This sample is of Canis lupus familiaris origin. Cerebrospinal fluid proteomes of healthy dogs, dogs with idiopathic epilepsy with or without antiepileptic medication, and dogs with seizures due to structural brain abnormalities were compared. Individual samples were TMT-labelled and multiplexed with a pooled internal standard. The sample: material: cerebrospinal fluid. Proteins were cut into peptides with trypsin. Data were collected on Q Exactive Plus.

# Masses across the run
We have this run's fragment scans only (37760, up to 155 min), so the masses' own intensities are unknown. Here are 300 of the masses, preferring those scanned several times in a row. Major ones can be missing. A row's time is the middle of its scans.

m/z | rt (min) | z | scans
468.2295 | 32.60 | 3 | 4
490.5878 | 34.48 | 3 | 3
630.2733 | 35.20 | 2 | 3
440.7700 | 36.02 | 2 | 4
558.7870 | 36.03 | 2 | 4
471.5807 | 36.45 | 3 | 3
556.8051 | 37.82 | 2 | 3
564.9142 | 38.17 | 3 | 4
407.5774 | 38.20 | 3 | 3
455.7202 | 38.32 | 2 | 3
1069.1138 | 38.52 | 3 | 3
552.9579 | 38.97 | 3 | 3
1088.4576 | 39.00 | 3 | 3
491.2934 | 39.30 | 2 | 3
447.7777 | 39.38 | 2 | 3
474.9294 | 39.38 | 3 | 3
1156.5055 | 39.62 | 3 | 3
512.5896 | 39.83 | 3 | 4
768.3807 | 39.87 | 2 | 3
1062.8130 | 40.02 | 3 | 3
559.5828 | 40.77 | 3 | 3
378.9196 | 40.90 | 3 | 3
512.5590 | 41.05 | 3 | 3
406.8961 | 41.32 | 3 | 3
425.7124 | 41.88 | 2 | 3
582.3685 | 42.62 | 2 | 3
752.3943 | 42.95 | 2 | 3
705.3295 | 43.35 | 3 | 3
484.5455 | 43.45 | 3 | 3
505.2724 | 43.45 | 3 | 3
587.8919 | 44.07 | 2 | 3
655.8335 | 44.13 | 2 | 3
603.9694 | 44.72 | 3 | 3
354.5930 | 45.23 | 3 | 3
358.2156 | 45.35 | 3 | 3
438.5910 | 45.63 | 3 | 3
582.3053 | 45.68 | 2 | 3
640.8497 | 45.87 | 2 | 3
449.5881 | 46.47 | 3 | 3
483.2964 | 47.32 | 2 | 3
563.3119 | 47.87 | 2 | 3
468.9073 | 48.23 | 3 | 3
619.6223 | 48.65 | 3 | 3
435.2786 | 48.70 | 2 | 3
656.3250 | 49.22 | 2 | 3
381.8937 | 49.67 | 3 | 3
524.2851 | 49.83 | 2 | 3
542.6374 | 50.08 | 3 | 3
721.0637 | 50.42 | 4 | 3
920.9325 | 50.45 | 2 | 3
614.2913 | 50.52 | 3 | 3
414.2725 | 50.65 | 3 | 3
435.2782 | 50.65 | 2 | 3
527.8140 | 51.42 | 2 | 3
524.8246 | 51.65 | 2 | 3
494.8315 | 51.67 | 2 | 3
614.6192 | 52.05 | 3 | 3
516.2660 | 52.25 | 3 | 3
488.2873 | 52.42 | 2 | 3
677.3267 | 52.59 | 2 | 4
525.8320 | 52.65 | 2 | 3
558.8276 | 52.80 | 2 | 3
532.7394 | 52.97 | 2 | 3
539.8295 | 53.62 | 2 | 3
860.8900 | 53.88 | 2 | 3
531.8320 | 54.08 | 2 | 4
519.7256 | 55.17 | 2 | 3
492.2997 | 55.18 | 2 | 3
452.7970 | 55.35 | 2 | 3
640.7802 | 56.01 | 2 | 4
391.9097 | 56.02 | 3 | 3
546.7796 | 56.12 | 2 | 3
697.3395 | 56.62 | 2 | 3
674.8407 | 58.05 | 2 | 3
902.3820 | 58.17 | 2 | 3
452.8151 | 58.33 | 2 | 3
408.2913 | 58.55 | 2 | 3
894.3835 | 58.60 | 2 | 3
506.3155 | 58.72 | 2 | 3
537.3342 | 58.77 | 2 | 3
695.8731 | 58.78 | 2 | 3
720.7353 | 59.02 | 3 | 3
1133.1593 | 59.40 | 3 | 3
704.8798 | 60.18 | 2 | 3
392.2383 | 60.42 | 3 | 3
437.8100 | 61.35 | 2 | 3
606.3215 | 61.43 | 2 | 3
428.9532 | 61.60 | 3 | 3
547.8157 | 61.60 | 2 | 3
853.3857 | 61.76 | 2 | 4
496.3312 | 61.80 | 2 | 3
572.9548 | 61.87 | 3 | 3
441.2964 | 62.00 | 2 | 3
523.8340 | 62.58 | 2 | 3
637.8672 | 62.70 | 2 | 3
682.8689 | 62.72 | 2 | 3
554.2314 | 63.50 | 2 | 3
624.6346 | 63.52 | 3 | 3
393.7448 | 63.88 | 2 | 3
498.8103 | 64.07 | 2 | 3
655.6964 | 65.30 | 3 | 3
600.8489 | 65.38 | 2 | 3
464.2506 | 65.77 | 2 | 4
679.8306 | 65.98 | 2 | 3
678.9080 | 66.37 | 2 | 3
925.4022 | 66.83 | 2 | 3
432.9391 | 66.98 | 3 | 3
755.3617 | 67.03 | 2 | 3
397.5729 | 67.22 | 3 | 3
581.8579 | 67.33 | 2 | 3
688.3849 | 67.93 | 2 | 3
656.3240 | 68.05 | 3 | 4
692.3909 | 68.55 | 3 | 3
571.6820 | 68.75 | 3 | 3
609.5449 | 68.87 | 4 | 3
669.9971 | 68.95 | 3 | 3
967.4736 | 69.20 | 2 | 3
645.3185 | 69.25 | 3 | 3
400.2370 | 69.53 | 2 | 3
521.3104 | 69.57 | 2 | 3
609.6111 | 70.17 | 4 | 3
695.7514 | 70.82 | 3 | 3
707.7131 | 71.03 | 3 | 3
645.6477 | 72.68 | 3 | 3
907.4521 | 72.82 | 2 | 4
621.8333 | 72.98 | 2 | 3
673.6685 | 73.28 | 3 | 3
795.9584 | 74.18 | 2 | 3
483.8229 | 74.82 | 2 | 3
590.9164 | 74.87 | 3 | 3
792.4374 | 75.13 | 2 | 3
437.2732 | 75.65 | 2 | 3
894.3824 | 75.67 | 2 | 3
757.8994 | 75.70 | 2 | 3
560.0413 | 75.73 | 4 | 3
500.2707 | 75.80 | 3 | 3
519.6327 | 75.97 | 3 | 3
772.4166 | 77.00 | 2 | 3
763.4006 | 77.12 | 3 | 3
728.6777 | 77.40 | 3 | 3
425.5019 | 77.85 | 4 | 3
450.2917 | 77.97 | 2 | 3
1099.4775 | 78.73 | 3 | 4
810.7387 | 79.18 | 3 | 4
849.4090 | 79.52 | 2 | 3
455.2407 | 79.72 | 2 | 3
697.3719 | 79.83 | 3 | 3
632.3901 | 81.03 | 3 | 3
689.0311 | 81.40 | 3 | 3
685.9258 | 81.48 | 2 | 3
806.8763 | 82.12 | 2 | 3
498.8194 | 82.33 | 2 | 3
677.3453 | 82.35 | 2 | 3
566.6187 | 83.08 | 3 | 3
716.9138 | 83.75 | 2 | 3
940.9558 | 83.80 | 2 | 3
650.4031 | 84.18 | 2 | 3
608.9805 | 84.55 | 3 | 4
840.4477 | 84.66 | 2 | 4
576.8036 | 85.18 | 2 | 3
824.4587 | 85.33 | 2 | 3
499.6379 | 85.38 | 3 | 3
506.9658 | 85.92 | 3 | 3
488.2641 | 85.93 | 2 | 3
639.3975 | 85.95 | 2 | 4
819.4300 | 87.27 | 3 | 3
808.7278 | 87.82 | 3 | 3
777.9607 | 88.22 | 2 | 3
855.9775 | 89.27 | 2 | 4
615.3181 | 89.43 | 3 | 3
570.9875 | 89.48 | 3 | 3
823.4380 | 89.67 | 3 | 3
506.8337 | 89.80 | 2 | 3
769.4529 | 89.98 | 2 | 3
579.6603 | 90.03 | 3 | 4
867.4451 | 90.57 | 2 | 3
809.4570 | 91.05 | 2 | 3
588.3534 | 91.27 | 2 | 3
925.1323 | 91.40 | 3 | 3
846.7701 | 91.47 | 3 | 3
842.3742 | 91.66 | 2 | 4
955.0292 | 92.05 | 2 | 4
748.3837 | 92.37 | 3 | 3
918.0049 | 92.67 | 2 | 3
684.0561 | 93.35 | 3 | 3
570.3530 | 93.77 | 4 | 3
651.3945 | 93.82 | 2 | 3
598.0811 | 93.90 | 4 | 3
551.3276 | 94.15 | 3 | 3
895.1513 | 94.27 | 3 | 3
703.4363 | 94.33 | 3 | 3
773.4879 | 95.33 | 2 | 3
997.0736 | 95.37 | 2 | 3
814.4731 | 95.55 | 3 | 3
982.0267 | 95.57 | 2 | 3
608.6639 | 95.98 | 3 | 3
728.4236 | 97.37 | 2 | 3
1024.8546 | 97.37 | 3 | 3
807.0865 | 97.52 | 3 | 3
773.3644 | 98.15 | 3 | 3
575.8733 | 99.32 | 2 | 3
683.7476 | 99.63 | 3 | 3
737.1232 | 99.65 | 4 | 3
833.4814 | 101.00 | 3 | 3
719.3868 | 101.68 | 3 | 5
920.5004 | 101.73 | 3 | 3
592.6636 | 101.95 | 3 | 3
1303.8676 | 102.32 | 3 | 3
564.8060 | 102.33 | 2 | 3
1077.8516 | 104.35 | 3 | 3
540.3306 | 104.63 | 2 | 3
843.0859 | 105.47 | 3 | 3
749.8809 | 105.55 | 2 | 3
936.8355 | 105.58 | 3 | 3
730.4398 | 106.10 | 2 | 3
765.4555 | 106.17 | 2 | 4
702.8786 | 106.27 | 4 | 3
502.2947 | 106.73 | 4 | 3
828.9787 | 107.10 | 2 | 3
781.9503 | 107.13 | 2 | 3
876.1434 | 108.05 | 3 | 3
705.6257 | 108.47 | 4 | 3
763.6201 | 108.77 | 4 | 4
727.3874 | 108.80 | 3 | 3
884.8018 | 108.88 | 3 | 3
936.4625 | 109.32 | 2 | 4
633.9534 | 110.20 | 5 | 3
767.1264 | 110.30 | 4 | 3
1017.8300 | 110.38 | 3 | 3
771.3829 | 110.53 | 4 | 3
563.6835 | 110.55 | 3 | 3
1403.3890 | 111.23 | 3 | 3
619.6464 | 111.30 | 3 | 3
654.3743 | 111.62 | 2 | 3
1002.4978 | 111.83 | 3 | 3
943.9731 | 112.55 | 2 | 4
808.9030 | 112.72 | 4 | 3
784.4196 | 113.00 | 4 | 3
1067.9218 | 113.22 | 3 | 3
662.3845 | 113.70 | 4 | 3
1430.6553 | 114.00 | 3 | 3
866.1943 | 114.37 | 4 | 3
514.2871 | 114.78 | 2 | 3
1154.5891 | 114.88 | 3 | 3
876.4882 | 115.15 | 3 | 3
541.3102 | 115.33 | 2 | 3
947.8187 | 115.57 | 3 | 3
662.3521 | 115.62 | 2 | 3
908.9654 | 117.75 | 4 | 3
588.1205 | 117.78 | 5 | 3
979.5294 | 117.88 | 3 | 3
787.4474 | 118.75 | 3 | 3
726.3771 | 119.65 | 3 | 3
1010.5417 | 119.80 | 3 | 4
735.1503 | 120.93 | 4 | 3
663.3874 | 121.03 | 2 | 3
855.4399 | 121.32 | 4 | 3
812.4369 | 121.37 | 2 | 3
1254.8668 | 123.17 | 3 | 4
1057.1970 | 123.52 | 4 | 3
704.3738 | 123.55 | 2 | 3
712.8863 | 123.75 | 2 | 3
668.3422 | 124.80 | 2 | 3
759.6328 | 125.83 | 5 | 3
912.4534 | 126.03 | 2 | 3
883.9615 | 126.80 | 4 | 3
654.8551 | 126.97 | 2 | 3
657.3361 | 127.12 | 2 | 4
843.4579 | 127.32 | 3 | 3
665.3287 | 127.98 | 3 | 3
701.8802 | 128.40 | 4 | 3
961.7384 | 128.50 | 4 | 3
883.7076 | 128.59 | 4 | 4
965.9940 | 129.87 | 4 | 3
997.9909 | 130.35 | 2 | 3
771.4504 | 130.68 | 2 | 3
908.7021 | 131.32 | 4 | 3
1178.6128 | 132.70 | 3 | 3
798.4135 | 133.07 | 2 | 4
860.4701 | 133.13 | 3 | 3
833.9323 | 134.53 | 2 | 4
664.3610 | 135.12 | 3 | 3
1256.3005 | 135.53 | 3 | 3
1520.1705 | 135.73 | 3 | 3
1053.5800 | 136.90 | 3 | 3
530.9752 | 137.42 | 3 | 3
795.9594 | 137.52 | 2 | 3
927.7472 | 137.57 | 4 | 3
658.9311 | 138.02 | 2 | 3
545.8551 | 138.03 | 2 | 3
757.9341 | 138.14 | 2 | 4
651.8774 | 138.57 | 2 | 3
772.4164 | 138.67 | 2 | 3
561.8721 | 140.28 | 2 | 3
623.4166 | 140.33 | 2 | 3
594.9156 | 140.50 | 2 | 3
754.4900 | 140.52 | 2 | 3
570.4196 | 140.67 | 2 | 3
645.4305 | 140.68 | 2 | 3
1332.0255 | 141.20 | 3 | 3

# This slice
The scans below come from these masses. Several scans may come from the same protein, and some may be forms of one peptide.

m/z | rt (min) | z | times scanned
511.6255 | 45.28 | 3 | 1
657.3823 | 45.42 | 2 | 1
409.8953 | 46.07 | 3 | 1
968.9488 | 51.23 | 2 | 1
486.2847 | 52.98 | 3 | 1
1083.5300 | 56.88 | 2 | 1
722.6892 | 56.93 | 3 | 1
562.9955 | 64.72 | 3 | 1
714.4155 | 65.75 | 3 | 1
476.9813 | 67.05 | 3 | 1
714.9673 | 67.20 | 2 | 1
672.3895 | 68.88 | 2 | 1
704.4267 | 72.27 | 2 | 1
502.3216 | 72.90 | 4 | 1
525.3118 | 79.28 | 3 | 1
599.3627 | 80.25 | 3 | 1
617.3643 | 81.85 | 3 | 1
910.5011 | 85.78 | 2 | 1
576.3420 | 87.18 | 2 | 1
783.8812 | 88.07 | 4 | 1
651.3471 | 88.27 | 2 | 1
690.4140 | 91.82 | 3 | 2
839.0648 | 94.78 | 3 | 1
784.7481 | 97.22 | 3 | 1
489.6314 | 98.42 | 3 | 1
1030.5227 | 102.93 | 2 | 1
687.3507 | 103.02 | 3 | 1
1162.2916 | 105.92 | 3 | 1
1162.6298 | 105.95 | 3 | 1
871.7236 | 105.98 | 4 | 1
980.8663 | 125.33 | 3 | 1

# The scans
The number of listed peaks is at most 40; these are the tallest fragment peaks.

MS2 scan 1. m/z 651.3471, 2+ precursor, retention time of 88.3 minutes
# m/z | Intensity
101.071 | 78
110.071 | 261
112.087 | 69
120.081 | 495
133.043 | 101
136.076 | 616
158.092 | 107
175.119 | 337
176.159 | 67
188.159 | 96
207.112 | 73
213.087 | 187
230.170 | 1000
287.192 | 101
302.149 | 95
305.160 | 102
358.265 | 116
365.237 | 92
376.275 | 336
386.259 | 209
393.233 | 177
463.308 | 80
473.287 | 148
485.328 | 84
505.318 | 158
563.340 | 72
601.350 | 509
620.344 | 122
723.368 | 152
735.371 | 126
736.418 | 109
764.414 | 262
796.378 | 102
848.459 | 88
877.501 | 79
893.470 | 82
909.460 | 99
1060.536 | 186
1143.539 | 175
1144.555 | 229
First choice: [+229.1629]-YLGC[+57.0215]LGSFR, 99%
What each peak is:
112.09 Imm-R-NH3
120.08 Imm-F
133.04 Imm-C(cam)
136.08 Imm-Y
158.09 y1-NH3
175.12 y1
230.17 intact tag
305.16 y2-NH3
365.24 a1
393.23 b1
563.34 b3
723.37 b4
796.38 y7
893.47 b6
909.46 y8

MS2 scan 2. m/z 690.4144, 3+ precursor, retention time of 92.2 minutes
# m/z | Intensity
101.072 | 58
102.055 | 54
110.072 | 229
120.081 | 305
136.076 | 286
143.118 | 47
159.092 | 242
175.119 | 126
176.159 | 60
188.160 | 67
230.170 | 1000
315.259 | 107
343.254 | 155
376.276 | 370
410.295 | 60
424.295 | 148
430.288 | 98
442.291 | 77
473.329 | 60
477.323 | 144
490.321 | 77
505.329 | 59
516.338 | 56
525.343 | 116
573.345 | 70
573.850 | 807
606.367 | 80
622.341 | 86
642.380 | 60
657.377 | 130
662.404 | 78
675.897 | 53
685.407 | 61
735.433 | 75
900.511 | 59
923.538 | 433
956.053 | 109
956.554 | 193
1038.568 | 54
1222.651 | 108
First choice: [+229.1629]-LFK[+229.1629]PSN[+0.9840]GFLETK[+229.1629], 99%
What each peak is:
102.06 Imm-E
120.08 Imm-F
230.17 intact tag
315.26 a1
343.25 b1
376.28 y1
424.30 b3++
477.32 y2
490.32 b2
516.34 b5++
573.85 b6++
606.37 y3
657.38 K[+229.1629]PSN[+0.9840] internal
675.90 b8++
923.54 y6
1038.57 y7
1222.65 y9

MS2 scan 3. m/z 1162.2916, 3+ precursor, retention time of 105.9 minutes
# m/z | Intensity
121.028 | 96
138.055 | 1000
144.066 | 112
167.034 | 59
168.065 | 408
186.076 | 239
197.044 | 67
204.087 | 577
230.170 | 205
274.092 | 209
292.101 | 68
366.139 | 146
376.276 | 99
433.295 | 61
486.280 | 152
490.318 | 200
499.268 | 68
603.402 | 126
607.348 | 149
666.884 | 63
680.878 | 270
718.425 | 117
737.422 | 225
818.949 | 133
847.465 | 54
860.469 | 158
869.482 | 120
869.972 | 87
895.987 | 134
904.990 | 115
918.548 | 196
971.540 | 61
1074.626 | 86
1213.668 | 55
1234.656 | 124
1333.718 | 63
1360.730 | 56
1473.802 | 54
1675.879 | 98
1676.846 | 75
First choice: [+229.1629]-GPDK[+229.1629]DIEFIYTAPSSAVC[+57.0215]GVSLDIGGK[+229.1629] with an M+1 precursor, 99%
What each peak is:
230.17 intact tag
376.28 y1
433.30 y2
486.28 b5++
490.32 y3
499.27 b3
603.40 y4
607.35 b7++
680.88 b8++
718.43 y5
737.42 b9++
818.95 b10++
860.47 b11-H2O++
869.48 b11++
895.99 b12-H2O++
904.99 b12++
918.55 y7
971.54 b5
1074.63 y9
1213.67 b7
1234.66 y10
1333.72 y11
1360.73 b8
1473.80 y13-H2O
1675.88 y15

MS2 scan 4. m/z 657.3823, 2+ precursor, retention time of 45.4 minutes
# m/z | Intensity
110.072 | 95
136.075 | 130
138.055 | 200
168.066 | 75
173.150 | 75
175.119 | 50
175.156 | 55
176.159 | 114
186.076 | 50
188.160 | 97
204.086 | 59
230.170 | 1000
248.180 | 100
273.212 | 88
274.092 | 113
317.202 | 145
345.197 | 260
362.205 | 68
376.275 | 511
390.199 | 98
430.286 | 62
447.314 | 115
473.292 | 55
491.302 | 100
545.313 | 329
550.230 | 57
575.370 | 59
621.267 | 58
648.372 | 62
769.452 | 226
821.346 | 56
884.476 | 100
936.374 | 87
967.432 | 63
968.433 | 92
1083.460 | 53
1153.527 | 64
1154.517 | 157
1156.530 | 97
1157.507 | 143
First choice: [+229.1629]-SIN[+0.9840]GHQAK[+229.1629], 99%
What each peak is:
110.07 Imm-H
230.17 intact tag
317.20 b1
376.28 y1
430.29 b2
447.31 y2
545.31 b3
575.37 y3
648.37 precursor-H2O++
769.45 y5
884.48 y6

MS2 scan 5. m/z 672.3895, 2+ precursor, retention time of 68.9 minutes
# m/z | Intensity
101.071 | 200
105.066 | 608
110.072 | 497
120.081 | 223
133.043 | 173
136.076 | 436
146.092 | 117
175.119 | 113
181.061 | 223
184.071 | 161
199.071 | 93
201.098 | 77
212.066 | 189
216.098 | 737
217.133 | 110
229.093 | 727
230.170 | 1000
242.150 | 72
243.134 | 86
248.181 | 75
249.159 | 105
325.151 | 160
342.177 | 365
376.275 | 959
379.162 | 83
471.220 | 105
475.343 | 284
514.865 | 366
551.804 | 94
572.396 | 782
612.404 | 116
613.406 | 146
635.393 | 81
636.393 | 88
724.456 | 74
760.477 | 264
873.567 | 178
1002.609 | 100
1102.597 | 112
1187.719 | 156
First choice: NNLELSTPVK[+229.1629], 99%
What each peak is:
201.10 a2
212.07 b2-NH3
229.09 b2
230.17 intact tag
325.15 b3-NH3
342.18 b3
376.28 y1
471.22 b4
475.34 y2
572.40 y3
760.48 y5
873.57 y6
1002.61 y7

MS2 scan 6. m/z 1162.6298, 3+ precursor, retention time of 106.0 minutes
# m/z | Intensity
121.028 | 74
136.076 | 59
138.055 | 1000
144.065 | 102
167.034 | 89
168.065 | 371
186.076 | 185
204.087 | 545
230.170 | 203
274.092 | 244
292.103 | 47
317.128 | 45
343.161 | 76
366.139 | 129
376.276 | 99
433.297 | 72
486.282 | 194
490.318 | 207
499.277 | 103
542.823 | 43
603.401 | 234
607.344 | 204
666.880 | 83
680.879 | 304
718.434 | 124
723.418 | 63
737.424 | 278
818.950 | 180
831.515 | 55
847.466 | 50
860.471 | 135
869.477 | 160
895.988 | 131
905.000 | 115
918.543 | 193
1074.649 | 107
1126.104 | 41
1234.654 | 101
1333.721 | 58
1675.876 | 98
First choice: [+229.1629]-GPDK[+229.1629]DIEFIYTAPSSAVC[+57.0215]GVSLDIGGK[+229.1629] with an M+2 precursor, 99%
What each peak is:
136.08 Imm-Y
230.17 intact tag
317.13 VC[+57.0215]G internal
343.16 APSS internal
376.28 y1
433.30 y2
486.28 b5++
490.32 y3
499.28 b3
542.82 b6++
603.40 y4
607.34 b7++
680.88 b8++
718.43 y5
737.42 b9++
818.95 b10++
831.52 y6
860.47 b11-H2O++
869.48 b11++
895.99 b12-H2O++
905.00 b12++
918.54 y7
1074.65 y9
1234.65 y10
1333.72 y11
1675.88 y15

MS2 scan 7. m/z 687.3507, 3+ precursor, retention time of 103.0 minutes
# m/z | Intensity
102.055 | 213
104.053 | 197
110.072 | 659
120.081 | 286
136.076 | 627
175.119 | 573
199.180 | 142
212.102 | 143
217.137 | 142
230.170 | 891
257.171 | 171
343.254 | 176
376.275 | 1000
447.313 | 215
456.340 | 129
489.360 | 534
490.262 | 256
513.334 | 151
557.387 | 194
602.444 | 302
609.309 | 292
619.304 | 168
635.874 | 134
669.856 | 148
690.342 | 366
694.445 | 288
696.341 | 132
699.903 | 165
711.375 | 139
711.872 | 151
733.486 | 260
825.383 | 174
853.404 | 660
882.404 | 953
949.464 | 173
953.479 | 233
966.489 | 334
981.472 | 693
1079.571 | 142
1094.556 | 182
First choice: [+229.1629]-TYDSEGVILYAESLDR, 99%
What each peak is:
102.06 Imm-E
136.08 Imm-Y
175.12 y1
230.17 intact tag
490.26 y4
609.31 b3
619.30 y5
690.34 y6
696.34 b4
825.38 b5
853.40 y7
882.40 b6
949.46 y8-NH3
953.48 a7
966.49 y8
981.47 b7
1079.57 y9
1094.56 b8

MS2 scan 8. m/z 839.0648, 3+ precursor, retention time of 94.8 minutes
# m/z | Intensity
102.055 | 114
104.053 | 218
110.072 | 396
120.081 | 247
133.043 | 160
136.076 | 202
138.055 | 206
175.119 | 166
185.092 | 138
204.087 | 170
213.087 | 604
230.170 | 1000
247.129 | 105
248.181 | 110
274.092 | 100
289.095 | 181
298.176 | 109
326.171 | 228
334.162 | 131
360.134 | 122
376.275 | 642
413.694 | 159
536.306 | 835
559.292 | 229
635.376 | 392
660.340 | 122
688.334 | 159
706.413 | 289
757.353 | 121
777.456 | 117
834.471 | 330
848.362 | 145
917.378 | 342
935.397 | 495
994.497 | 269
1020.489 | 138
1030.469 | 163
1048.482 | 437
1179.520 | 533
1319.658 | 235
First choice: [+229.1629]-DVDEC[+57.0215]SIM[+15.9949]PDIC[+57.0215]GAAVC[+57.0215]K[+229.1629] with an M+1 precursor, 70%; or [+229.1629]-DVDEC[+57.0215]SIMP[+15.9949]DIC[+57.0215]GAAVC[+57.0215]K[+229.1629] with an M+1 precursor, 30%
What each peak is under the best match:
102.06 Imm-E
104.05 Imm-M
133.04 Imm-C(cam)
185.09 PD-CO internal
213.09 PD internal
230.17 intact tag
289.10 C[+57.0215]GA internal
326.17 PDI internal
360.13 C[+57.0215]GAA internal
376.28 y1
536.31 y2
559.29 b3
635.38 y3
660.34 y10++
688.33 b4
706.41 y4
777.46 y5
834.47 y6
848.36 b5
917.38 b6-H2O
935.40 b6
994.50 y7
1020.49 a7
1030.47 b7-H2O
1048.48 b7
1319.66 y10

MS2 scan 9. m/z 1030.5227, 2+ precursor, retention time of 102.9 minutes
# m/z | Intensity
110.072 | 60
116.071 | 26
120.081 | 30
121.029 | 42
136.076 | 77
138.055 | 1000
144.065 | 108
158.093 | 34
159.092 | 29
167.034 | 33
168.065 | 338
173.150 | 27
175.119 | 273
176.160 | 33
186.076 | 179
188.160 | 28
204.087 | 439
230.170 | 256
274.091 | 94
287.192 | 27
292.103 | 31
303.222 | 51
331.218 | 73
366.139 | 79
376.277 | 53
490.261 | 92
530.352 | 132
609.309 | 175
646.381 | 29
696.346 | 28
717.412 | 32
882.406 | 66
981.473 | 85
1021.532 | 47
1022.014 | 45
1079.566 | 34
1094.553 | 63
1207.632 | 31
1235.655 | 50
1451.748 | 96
The same neutral mass as scan 7, in a different charge state and at about the same time. Shared peaks include scan 7's b3, b4, b6, b7, b8, y1, y4 and y9.
First choice: [+229.1629]-TYDSEGVILYAESLDR, 99%
What each peak is:
136.08 Imm-Y
158.09 y1-NH3
175.12 y1
230.17 intact tag
303.22 a1
331.22 b1
490.26 y4
609.31 b3
696.35 b4
882.41 b6
981.47 b7
1021.53 precursor-H2O++
1022.01 precursor-NH3++
1079.57 y9
1094.55 b8
1207.63 b9
1235.66 y11
1451.75 y13

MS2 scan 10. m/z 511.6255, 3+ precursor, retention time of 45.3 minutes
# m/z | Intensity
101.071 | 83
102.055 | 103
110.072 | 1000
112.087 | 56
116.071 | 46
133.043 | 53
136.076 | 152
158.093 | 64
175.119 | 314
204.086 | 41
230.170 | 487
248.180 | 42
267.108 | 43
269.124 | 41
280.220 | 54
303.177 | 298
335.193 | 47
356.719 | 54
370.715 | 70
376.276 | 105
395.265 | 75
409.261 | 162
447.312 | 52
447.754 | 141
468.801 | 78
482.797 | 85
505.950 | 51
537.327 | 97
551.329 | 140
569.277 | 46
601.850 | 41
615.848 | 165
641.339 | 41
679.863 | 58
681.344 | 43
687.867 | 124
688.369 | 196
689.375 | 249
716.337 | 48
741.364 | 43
First choice: [+229.1629]-K[+229.1629]TEFHEQR, 99%
What each peak is:
101.07 Imm-Q
102.06 Imm-E
110.07 Imm-H
112.09 Imm-R-NH3
158.09 y1-NH3
175.12 y1
230.17 intact tag
267.11 HE internal
303.18 y2
409.26 b3++
482.80 b4++
505.95 precursor-NH3+++
551.33 b5++
569.28 y4
615.85 b6++

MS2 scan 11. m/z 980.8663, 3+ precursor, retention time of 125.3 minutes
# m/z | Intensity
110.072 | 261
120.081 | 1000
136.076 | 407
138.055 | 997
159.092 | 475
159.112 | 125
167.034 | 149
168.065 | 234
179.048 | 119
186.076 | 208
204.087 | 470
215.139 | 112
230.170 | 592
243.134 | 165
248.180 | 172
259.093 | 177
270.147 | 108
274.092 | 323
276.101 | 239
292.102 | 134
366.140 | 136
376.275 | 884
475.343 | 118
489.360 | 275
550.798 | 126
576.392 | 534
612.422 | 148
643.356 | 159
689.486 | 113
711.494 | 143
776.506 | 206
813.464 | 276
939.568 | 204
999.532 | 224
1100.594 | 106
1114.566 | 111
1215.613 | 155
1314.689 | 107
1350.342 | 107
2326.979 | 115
First choice: [+229.1629]-AINN[+0.9840]GLWNTVSVEELEYSISIK[+229.1629] with an M+2 precursor, 70%; or [+229.1629]-AIN[+0.9840]NGLWNTVSVEELEYSISIK[+229.1629] with an M+2 precursor, 10%
What each peak is under the best match:
136.08 Imm-Y
159.09 Imm-W
230.17 intact tag
376.28 y1
489.36 y2
576.39 y3
643.36 b4
776.51 y5
813.46 b6
939.57 y6
999.53 b7

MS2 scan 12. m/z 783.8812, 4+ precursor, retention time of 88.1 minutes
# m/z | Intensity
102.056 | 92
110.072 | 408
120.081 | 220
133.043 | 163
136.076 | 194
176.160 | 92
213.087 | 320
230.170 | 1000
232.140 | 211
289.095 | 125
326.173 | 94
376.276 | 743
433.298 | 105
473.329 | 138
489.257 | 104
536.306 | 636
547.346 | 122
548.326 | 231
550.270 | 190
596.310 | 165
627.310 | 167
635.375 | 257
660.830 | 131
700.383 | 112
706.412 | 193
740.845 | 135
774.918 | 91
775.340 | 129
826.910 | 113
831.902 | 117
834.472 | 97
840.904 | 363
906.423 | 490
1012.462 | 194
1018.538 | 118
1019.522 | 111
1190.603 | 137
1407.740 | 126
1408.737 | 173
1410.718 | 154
First choice: [+229.1629]-DC[+57.0215]K[+229.1629]DVDEC[+57.0215]SIMPDIC[+57.0215]GAAVC[+57.0215]K[+229.1629] with an M+2 precursor, 99%
What each peak is:
102.06 Imm-E
133.04 Imm-C(cam)
213.09 PD internal
230.17 intact tag
289.10 C[+57.0215]GA internal
326.17 PDI internal
376.28 y1
489.26 b4++
536.31 y2
596.31 b6++
635.38 y3
660.83 b7++
706.41 y4
740.85 b8++
831.90 b10-H2O++
834.47 y6
840.90 b10++
906.42 b11++
1012.46 b13++

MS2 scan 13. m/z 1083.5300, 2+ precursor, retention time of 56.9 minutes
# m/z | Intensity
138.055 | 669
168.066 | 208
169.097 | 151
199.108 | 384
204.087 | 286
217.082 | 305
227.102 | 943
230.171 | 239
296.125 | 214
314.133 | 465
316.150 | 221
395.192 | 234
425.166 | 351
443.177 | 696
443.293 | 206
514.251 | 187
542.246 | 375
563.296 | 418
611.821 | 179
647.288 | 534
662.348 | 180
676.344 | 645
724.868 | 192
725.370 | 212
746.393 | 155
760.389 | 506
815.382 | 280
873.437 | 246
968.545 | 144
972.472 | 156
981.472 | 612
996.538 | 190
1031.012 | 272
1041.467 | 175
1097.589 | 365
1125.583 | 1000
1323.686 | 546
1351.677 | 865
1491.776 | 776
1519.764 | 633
First choice: [+229.1629]-GRPQEAGAEPEPAPESEVS, 99%
What each peak is:
169.10 PA internal
199.11 EP-CO internal
217.08 ES internal
227.10 EP internal
230.17 intact tag
296.13 PES-H2O internal
314.13 PES internal
316.15 y3-H2O
395.19 PEPA internal
443.18 PESE internal
443.29 b2
542.25 PESEV internal
563.30 b9++
611.82 b10++
647.29 y6
676.34 b11++
724.87 b12++
725.37 b12++ iso1
760.39 b13++
815.38 y8
873.44 b15++
968.55 a8
972.47 b17-H2O++
981.47 b17++
996.54 b8
1031.01 b18++
1041.47 y10
1097.59 a9
1125.58 b9
1323.69 a11
1351.68 b11
1491.78 a13
1519.76 b13

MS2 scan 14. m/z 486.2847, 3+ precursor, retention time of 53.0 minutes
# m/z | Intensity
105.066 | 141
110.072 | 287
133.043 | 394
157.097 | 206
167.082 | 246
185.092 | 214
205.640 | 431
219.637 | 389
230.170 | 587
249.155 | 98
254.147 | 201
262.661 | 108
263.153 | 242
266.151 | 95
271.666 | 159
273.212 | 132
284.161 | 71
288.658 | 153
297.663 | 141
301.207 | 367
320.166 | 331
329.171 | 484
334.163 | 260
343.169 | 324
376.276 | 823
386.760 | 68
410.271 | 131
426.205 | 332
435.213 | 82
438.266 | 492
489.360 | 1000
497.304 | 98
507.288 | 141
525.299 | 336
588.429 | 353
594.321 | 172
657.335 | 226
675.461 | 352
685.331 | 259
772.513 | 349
First choice: [+229.1629]-AHSC[+57.0215]PSVLK[+229.1629], 99%
What each peak is:
110.07 Imm-H
133.04 Imm-C(cam)
157.10 PS-CO internal
167.08 PS-H2O internal
185.09 PS internal
219.64 b2++
230.17 intact tag
254.15 b3-H2O++
263.15 b3++
266.15 PSV-H2O internal
273.21 a1
284.16 PSV internal
301.21 b1
334.16 b4-H2O++
343.17 b4++
376.28 y1
386.76 y5++
410.27 a2
426.21 b6-H2O++
435.21 b6++
438.27 b2
489.36 y2
497.30 a3
507.29 b3-H2O
525.30 b3
588.43 y3
657.34 a4
675.46 y4
685.33 b4
772.51 y5

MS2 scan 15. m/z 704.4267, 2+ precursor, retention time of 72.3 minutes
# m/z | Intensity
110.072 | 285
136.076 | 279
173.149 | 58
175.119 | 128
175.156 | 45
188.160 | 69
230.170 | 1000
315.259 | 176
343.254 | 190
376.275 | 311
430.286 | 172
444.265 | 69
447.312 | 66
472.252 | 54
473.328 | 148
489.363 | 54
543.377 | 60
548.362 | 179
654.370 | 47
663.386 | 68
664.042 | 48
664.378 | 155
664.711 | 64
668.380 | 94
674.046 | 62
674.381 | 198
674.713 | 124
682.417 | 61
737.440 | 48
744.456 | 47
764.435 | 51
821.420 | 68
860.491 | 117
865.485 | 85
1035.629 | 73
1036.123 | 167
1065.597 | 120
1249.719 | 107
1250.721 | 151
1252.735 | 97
First choice: [+229.1629]-ISITTDTAK[+229.1629], 75%
What each peak is:
230.17 intact tag
315.26 a1
343.25 b1
376.28 y1
430.29 b2
447.31 y2
548.36 y3
663.39 y4
764.44 y5
860.49 b6
865.49 y6
1065.60 y8

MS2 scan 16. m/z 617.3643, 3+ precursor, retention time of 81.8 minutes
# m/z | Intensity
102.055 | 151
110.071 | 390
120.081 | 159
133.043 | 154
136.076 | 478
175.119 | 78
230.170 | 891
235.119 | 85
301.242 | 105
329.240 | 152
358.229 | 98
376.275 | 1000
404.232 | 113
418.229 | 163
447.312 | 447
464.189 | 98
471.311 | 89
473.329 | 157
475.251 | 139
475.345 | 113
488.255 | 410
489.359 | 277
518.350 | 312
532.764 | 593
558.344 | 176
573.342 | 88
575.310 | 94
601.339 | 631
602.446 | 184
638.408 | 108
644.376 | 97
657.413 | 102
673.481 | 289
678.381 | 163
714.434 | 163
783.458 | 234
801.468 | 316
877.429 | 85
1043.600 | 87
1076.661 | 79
First choice: [+229.1629]-EEIPHNDIALLK[+229.1629], 99%
What each peak is:
102.06 Imm-E
110.07 Imm-H
230.17 intact tag
235.12 PH internal
376.28 y1
418.23 b5++
464.19 PHND internal
475.25 b6++
488.26 b2
489.36 y2
532.76 b7++
573.34 a3
601.34 b3
602.45 y3
673.48 y4

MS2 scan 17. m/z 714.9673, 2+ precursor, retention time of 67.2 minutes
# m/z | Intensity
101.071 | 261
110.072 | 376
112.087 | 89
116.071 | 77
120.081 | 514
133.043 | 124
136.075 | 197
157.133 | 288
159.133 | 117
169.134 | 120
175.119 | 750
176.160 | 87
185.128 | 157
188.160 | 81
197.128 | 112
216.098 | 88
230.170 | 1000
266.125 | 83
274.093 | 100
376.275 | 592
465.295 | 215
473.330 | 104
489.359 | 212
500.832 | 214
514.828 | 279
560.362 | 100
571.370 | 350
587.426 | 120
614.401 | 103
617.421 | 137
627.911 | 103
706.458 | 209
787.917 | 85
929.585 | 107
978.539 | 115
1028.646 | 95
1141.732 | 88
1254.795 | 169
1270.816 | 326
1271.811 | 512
First choice: [+229.1629]-K[+229.1629]VENVLIR, 99%
What each peak is:
112.09 Imm-R-NH3
175.12 y1
230.17 intact tag
465.30 b4++
514.83 b5++
571.37 b6++
587.43 b1
614.40 y5
627.91 b7++
706.46 precursor-NH3++
929.59 b4
1028.65 b5
1141.73 b6

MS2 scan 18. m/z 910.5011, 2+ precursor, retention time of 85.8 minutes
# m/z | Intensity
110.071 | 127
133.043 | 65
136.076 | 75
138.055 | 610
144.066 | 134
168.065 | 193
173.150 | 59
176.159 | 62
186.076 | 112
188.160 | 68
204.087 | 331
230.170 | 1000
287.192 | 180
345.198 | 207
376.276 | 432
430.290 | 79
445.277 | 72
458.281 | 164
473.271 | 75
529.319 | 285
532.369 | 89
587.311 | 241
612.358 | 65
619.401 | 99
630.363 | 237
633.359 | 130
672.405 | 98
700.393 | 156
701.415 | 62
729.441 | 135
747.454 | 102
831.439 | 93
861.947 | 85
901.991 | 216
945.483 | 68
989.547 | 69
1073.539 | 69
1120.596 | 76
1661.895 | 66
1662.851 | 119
First choice: [+229.1629]-GWNLMNQGASGVK[+229.1629], 99%
What each peak is:
230.17 intact tag
287.19 b1
376.28 y1
445.28 a2
473.27 b2
532.37 y3
587.31 b3
619.40 y4
672.41 a4
700.39 b4
729.44 y6-H2O
747.45 y6
831.44 b5
901.99 precursor-NH3++
945.48 b6
989.55 y8
1073.54 b7
1120.60 y9

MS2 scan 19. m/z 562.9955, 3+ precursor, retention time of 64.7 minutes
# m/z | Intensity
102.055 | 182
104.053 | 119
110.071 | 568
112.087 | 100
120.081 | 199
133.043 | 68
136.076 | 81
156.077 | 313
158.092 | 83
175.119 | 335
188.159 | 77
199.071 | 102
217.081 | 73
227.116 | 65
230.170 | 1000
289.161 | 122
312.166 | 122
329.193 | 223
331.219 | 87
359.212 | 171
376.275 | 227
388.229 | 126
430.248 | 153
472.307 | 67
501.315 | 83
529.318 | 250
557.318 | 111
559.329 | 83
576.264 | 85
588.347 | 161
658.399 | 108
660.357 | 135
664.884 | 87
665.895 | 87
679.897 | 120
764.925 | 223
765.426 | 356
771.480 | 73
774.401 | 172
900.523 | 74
First choice: [+229.1629]-EAVMNINK[+229.1629]PGR, 99%
What each peak is:
102.06 Imm-E
104.05 Imm-M
112.09 Imm-R-NH3
158.09 y1-NH3
175.12 y1
230.17 intact tag
312.17 y3-NH3
329.19 y3
331.22 a1
359.21 b1
430.25 b2
529.32 b3
557.32 precursor-NH3+++
660.36 b4
664.88 y10++
679.90 b8++
774.40 b5

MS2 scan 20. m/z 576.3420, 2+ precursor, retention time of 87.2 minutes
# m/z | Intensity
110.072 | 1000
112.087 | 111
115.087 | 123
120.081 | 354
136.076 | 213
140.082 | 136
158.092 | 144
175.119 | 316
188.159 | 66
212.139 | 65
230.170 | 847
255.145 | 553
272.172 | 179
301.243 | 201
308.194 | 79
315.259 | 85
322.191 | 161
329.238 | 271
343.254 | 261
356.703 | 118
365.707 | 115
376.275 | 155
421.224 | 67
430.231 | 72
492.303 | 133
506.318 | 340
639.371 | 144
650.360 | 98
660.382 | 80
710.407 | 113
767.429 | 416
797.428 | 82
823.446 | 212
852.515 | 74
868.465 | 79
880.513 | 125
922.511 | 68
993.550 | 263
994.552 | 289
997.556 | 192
First choice: [+229.1629]-VYFAGLPR, 99%
What each peak is:
112.09 Imm-R-NH3
120.08 Imm-F
136.08 Imm-Y
158.09 y1-NH3
175.12 y1
230.17 intact tag
255.15 y2-NH3
272.17 y2
301.24 a1
329.24 b1
492.30 b2
639.37 b3
660.38 y6
710.41 b4
767.43 b5
823.45 y7
852.52 a6
880.51 b6

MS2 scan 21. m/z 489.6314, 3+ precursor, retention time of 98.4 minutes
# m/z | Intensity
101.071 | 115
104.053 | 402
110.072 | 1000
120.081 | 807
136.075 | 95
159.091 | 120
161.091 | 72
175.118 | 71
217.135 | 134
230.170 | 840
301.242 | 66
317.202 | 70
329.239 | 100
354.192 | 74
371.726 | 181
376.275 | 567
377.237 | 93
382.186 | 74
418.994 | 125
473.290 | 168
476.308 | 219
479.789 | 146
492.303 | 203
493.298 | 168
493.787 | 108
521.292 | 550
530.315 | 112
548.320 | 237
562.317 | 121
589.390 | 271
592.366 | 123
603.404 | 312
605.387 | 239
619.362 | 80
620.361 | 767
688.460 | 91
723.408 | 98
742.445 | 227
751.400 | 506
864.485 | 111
First choice: [+229.1629]-SGFVMLLNK[+229.1629], 99%
What each peak is:
104.05 Imm-M
120.08 Imm-F
230.17 intact tag
317.20 b1
376.28 y1
473.29 y2-NH3
493.30 a3
521.29 b3
592.37 a4
603.40 y3
620.36 b4
723.41 a5
751.40 b5
864.49 b6

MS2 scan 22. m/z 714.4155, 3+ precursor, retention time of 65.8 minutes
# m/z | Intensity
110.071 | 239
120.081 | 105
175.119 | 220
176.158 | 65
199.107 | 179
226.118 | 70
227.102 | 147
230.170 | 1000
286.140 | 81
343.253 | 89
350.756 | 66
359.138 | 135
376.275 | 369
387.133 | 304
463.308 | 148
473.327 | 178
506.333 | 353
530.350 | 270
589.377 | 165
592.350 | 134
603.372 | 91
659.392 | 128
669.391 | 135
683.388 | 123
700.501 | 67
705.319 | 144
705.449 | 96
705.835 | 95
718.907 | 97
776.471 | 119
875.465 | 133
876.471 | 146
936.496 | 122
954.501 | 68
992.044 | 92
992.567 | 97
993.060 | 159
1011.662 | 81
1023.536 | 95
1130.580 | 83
First choice: [+229.1629]-LK[+229.1629]PVDGHC[+57.0215]ALESK[+229.1629], 99%
What each peak is:
110.07 Imm-H
230.17 intact tag
343.25 b1
350.76 b2++
376.28 y1
463.31 y2
506.33 b5++
592.35 y3
603.37 b7++
683.39 b8++
718.91 b9++
776.47 y5
936.50 y6
1011.66 b5
1130.58 y8

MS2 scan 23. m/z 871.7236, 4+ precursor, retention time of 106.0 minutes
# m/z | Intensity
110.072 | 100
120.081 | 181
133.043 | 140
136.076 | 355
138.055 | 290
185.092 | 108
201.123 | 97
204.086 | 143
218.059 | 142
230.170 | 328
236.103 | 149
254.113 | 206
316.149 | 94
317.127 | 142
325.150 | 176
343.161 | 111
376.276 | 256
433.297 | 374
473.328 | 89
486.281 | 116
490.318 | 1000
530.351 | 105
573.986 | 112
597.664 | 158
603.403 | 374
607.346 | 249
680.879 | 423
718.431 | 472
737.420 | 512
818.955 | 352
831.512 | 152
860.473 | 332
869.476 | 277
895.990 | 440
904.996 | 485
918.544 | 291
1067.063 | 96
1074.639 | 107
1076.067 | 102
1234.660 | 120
First choice: [+229.1629]-GPDK[+229.1629]DIEFIYTAPSSAVC[+57.0215]GVSLDIGGK[+229.1629], 99%
What each peak is:
120.08 Imm-F
133.04 Imm-C(cam)
136.08 Imm-Y
185.09 PS internal
201.12 SL internal
218.06 C[+57.0215]G internal
230.17 intact tag
316.15 SLD internal
317.13 VC[+57.0215]G internal
343.16 APSS internal
376.28 y1
433.30 y2
486.28 b5++
490.32 y3
603.40 y4
607.35 b7++
680.88 b8++
718.43 y5
737.42 b9++
818.96 b10++
831.51 y6
860.47 b11-H2O++
869.48 b11++
895.99 b12-H2O++
905.00 b12++
918.54 y7
1067.06 b16-H2O++
1074.64 y9
1076.07 b16++
1234.66 y10

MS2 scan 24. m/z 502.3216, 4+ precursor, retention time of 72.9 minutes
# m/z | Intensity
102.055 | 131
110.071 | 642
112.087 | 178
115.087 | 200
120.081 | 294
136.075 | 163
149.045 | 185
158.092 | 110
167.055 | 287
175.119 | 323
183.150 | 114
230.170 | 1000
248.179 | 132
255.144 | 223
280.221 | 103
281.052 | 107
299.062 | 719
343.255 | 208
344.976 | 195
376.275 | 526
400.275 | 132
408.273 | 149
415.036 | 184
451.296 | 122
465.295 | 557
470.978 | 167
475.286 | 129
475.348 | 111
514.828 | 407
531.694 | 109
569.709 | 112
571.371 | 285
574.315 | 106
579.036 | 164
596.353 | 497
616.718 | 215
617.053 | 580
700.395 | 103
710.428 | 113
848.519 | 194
Against scan 17, the neutral mass is about 577.34 Da heavier. Recurring here: scan 17's b4++, b5++, b6++ and y1.
First choice: [+229.1629]-K[+229.1629]VENVLIRPINPR, 99%
What each peak is:
102.06 Imm-E
112.09 Imm-R-NH3
158.09 y1-NH3
175.12 y1
230.17 intact tag
255.14 y2-NH3
408.27 b3++
465.30 b4++
470.98 b8+++
514.83 b5++
571.37 b6++
579.04 b11+++
596.35 y5
710.43 y12++

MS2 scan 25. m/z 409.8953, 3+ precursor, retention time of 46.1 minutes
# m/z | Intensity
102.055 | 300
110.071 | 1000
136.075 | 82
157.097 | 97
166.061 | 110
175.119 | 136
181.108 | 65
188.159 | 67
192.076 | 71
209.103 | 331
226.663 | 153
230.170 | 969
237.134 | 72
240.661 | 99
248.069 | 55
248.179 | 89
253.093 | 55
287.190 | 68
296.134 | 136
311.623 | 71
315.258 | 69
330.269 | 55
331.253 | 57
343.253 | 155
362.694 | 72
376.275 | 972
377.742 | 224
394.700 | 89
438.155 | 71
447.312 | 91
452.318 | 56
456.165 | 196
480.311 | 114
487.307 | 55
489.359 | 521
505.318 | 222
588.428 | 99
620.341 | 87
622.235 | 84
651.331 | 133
Compared with scan 14, the neutral mass is about 229.17 Da lighter. Recurring here: that scan's y1, y2 and y3. Shifted by that mass: scan 14's b2 to 209.10, b3 to 296.13, b4 to 456.17.
First choice: AHSC[+57.0215]PSVLK[+229.1629], 99%
What each peak is:
110.07 Imm-H
181.11 a2
209.10 b2
230.17 intact tag
248.07 SC[+57.0215] internal
296.13 b3
311.62 b6-H2O++
376.28 y1
438.16 b4-H2O
456.17 b4
489.36 y2
588.43 y3
622.24 b6-H2O

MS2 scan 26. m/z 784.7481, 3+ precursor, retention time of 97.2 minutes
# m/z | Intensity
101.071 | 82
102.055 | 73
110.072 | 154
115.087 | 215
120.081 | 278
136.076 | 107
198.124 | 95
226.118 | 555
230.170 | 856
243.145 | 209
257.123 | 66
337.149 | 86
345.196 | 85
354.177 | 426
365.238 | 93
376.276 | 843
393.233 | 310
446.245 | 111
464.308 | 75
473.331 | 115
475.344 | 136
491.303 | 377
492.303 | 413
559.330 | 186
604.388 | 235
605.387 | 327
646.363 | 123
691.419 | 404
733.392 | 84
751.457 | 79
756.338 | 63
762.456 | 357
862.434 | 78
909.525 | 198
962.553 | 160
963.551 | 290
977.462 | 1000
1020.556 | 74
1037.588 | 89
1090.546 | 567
First choice: [+229.1629]-DTISSEDLPQQFASLDK[+229.1629], 99%
What each peak is:
101.07 Imm-Q
102.06 Imm-E
120.08 Imm-F
198.12 PQ-CO internal
226.12 PQ internal
230.17 intact tag
257.12 QQ internal
345.20 b1
354.18 PQQ internal
376.28 y1
446.25 b2
491.30 y2
559.33 b3
604.39 y3
646.36 b4
691.42 y4
733.39 b5
762.46 y5
862.43 b6
909.53 y6
977.46 b7
1020.56 y7-NH3
1037.59 y7
1090.55 b8

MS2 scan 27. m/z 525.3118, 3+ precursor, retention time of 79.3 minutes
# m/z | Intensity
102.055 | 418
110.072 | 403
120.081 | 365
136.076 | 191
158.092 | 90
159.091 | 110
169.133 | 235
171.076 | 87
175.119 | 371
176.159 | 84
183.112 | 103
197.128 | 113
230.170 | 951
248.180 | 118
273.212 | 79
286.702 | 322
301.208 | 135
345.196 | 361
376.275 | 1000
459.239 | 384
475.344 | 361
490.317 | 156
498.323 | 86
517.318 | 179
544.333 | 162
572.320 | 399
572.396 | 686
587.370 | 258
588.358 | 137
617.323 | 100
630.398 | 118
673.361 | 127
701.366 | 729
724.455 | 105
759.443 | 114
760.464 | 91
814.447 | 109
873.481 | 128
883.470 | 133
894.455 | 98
Compared with scan 5, this peptide measures about 230.15 Da heavier. The peaks in common include scan 5's y1, y2 and y3. Moved by the same mass: scan 5's b2 to 459.24, b3 to 572.32, b4 to 701.37.
First choice: [+229.1629]-N[+0.9840]NLELSTPVK[+229.1629], 98%
What each peak is:
102.06 Imm-E
169.13 PV-CO internal
197.13 PV internal
230.17 intact tag
286.70 y3++
345.20 b1
376.28 y1
459.24 b2
475.34 y2
544.33 a3
572.32 b3
572.40 y3
701.37 b4
814.45 b5
883.47 b6-H2O

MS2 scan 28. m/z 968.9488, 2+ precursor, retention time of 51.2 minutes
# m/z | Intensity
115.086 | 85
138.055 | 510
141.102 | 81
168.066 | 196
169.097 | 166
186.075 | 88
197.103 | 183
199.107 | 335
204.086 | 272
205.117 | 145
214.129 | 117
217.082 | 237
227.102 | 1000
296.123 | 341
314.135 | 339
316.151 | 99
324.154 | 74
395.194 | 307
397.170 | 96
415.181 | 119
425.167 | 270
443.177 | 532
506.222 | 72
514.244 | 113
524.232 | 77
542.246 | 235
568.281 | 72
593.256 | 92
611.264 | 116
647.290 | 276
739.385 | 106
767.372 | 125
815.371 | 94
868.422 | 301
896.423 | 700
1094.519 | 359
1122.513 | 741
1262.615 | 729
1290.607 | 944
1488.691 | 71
Against scan 13, this peptide measures about 229.16 Da lighter. Shared peaks include that scan's y6 and y8. Shifted by that mass: that scan's b2 to 214.13, b8 to 767.37, b9 to 896.42, b11 to 1122.51, b13 to 1290.61.
First choice: GRPQEAGAEPEPAPESEVS, 90%
What each peak is:
197.10 b2-NH3
205.12 y2
214.13 b2
296.12 PES-H2O internal
314.14 PES internal
316.15 y3-H2O
324.15 PEP internal
395.19 PEPA internal
443.18 PESE internal
542.25 PESEV internal
568.28 b5
611.26 PAPESE internal
647.29 y6
739.39 a8
767.37 b8
815.37 y8
868.42 a9
896.42 b9
1094.52 a11
1122.51 b11
1262.62 a13
1290.61 b13

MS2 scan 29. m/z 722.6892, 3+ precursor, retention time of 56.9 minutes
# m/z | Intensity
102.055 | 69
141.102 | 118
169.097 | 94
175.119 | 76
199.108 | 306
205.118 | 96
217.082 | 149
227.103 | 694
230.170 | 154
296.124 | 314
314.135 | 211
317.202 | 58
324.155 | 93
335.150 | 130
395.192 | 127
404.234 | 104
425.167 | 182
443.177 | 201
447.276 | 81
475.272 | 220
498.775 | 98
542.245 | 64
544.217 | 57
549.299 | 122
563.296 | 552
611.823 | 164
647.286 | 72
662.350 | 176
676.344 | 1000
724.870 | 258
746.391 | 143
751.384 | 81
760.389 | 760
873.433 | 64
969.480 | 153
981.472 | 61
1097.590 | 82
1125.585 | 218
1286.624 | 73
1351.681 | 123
Same neutral mass as scan 13, at another charge and at about the same time. Shared peaks include scan 13's b10++, b11, b11++, b12++, b13++, b15++, b17++ and y6.
First choice: [+229.1629]-GRPQEAGAEPEPAPESEVS, 90%
What each peak is:
102.06 Imm-E
141.10 PA-CO internal
169.10 PA internal
199.11 EP-CO internal
205.12 y2
217.08 ES internal
227.10 EP internal
230.17 intact tag
296.12 PES-H2O internal
314.14 PES internal
324.16 PEP internal
395.19 PEPA internal
443.18 PESE internal
498.78 b8++
542.25 PESEV internal
563.30 b9++
611.82 b10++
647.29 y6
676.34 b11++
724.87 b12++
751.38 b13-H2O++
760.39 b13++
873.43 b15++
981.47 b17++
1097.59 a9
1125.59 b9
1351.68 b11

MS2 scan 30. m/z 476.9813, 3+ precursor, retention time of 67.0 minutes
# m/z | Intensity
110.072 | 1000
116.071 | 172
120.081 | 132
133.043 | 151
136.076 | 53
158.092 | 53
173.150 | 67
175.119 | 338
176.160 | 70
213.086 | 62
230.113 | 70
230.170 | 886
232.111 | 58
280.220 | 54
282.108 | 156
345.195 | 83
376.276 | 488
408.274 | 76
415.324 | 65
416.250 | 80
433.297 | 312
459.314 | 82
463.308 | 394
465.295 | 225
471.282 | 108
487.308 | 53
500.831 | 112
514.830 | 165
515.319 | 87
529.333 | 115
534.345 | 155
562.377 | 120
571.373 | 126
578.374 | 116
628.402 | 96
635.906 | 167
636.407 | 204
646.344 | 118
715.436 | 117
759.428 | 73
The same neutral mass as scan 17, in a different charge state and at about the same time. The peaks in common include scan 17's b4++, b5++, b6++ and y1.
First choice: [+229.1629]-K[+229.1629]VENVLIR, 99%
What each peak is:
158.09 y1-NH3
175.12 y1
230.17 intact tag
408.27 b3++
465.30 b4++
514.83 b5++
571.37 b6++

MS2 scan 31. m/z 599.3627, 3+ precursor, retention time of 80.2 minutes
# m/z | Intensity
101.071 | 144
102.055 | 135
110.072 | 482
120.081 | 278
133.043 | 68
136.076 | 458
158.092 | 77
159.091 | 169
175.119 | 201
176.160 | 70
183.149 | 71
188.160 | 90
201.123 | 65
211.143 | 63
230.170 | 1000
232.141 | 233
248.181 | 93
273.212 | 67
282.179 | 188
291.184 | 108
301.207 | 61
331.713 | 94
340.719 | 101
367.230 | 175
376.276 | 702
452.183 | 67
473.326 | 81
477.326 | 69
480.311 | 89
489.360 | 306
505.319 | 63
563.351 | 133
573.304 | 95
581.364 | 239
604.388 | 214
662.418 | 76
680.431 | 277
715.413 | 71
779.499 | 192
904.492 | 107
First choice: [+229.1629]-HLTVVLGDQDLK[+229.1629], 99%
What each peak is:
101.07 Imm-Q
110.07 Imm-H
201.12 TV internal
230.17 intact tag
282.18 b3-H2O++
291.18 b3++
331.71 b4-H2O++
340.72 b4++
367.23 b1
376.28 y1
480.31 b2
489.36 y2
563.35 b3-H2O
581.36 b3
604.39 y3
662.42 b4-H2O
680.43 b4
779.50 b5
904.49 y6

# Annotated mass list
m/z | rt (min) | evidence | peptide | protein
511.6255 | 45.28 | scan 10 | [+229.1629]-K[+229.1629]TEFHEQR | Factor VII-activating protease (A0A8C0TDB5)
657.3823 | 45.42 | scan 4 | [+229.1629]-SIN[+0.9840]GHQAK[+229.1629] | CANT1
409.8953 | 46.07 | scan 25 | AHSC[+57.0215]PSVLK[+229.1629] | Vitamin K-dependent protein S (A0A8C0NJL7)
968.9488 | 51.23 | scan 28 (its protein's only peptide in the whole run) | GRPQEAGAEPEPAPESEVS | Thiol proteinase inhibitor (A0A8C0Z0E7) (rests on one peptide)
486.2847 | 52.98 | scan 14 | [+229.1629]-AHSC[+57.0215]PSVLK[+229.1629] | Vitamin K-dependent protein S (A0A8C0NJL7)
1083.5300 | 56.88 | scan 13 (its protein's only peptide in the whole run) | [+229.1629]-GRPQEAGAEPEPAPESEVS | Thiol proteinase inhibitor (A0A8C0Z0E7) (rests on one peptide)
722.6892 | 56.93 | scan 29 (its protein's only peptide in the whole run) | [+229.1629]-GRPQEAGAEPEPAPESEVS | Thiol proteinase inhibitor (A0A8C0Z0E7) (rests on one peptide)
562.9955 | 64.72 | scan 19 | [+229.1629]-EAVMNINK[+229.1629]PGR | Vitamin K-dependent protein S (A0A8C0NJL7)
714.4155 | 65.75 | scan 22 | [+229.1629]-LK[+229.1629]PVDGHC[+57.0215]ALESK[+229.1629] | Factor VII-activating protease (A0A8C0TDB5)
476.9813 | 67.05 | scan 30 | [+229.1629]-K[+229.1629]VENVLIR | Vitamin K-dependent protein S (A0A8C0NJL7)
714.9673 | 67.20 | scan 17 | [+229.1629]-K[+229.1629]VENVLIR | Vitamin K-dependent protein S (A0A8C0NJL7)
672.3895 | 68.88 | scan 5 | NNLELSTPVK[+229.1629] | Vitamin K-dependent protein S (A0A8C0NJL7)
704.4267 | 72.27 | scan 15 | [+229.1629]-ISITTDTAK[+229.1629] (uncertain) | -
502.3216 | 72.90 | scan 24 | [+229.1629]-K[+229.1629]VENVLIRPINPR | Vitamin K-dependent protein S (A0A8C0NJL7)
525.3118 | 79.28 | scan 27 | [+229.1629]-N[+0.9840]NLELSTPVK[+229.1629] | Vitamin K-dependent protein S (A0A8C0NJL7)
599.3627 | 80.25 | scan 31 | [+229.1629]-HLTVVLGDQDLK[+229.1629] | Factor VII-activating protease (A0A8C0TDB5)
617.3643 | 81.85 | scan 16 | [+229.1629]-EEIPHNDIALLK[+229.1629] | Factor VII-activating protease (A0A8C0TDB5)
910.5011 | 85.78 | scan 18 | [+229.1629]-GWNLMNQGASGVK[+229.1629] | Vitamin K-dependent protein S (A0A8C0NJL7)
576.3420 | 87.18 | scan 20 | [+229.1629]-VYFAGLPR | Vitamin K-dependent protein S (A0A8C0NJL7)
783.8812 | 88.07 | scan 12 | [+229.1629]-DC[+57.0215]K[+229.1629]DVDEC[+57.0215]SIMPDIC[+57.0215]GAAVC[+57.0215]K[+229.1629] with an M+2 precursor | Vitamin K-dependent protein S (A0A8C0NJL7)
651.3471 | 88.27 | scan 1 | [+229.1629]-YLGC[+57.0215]LGSFR | Vitamin K-dependent protein S (A0A8C0NJL7)
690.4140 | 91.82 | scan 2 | [+229.1629]-LFK[+229.1629]PSN[+0.9840]GFLETK[+229.1629] | Vitamin K-dependent protein S (A0A8C0NJL7)
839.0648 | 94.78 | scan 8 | [+229.1629]-DVDEC[+57.0215]SIM[+15.9949]PDIC[+57.0215]GAAVC[+57.0215]K[+229.1629] with an M+1 precursor (site uncertain) | Vitamin K-dependent protein S (A0A8C0NJL7)
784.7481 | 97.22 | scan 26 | [+229.1629]-DTISSEDLPQQFASLDK[+229.1629] | Vitamin K-dependent protein S (A0A8C0NJL7)
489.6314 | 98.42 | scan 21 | [+229.1629]-SGFVMLLNK[+229.1629] | Vitamin K-dependent protein S (A0A8C0NJL7)
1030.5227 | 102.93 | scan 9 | [+229.1629]-TYDSEGVILYAESLDR | Vitamin K-dependent protein S (A0A8C0NJL7)
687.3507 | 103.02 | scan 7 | [+229.1629]-TYDSEGVILYAESLDR | Vitamin K-dependent protein S (A0A8C0NJL7)
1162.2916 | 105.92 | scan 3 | [+229.1629]-GPDK[+229.1629]DIEFIYTAPSSAVC[+57.0215]GVSLDIGGK[+229.1629] with an M+1 precursor | CANT1
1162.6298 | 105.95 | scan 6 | [+229.1629]-GPDK[+229.1629]DIEFIYTAPSSAVC[+57.0215]GVSLDIGGK[+229.1629] with an M+2 precursor | CANT1
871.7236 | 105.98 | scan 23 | [+229.1629]-GPDK[+229.1629]DIEFIYTAPSSAVC[+57.0215]GVSLDIGGK[+229.1629] | CANT1
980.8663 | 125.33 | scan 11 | [+229.1629]-AINN[+0.9840]GLWNTVSVEELEYSISIK[+229.1629] with an M+2 precursor (uncertain) | Vitamin K-dependent protein S (A0A8C0NJL7)

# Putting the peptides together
- Scans 1, 2, 5, 7, 8, 9, 11, 12, 14, 17, 18, 19, 20, 21, 24, 25, 26, 27 and 30: 15 peptides of Vitamin K-dependent protein S (A0A8C0NJL7). These scans cover residues 85-93, 195-203, 205-225, 338-353, 384-405, 409-452, 459-471, 590-599, 601-617 and 671-679 of its 684 residues.
- Scans 3, 4, 6 and 23: 2 peptides of Galectin-3-binding protein (CANT1, A0A8I3NHK6). These scans cover residues 578-604 and 679-686 of its 717 residues.
- Scans 10, 16, 22 and 31: 4 peptides of Factor VII-activating protease (A0A8C0TDB5). These scans cover residues 367-386 and 402-426 of its 557 residues.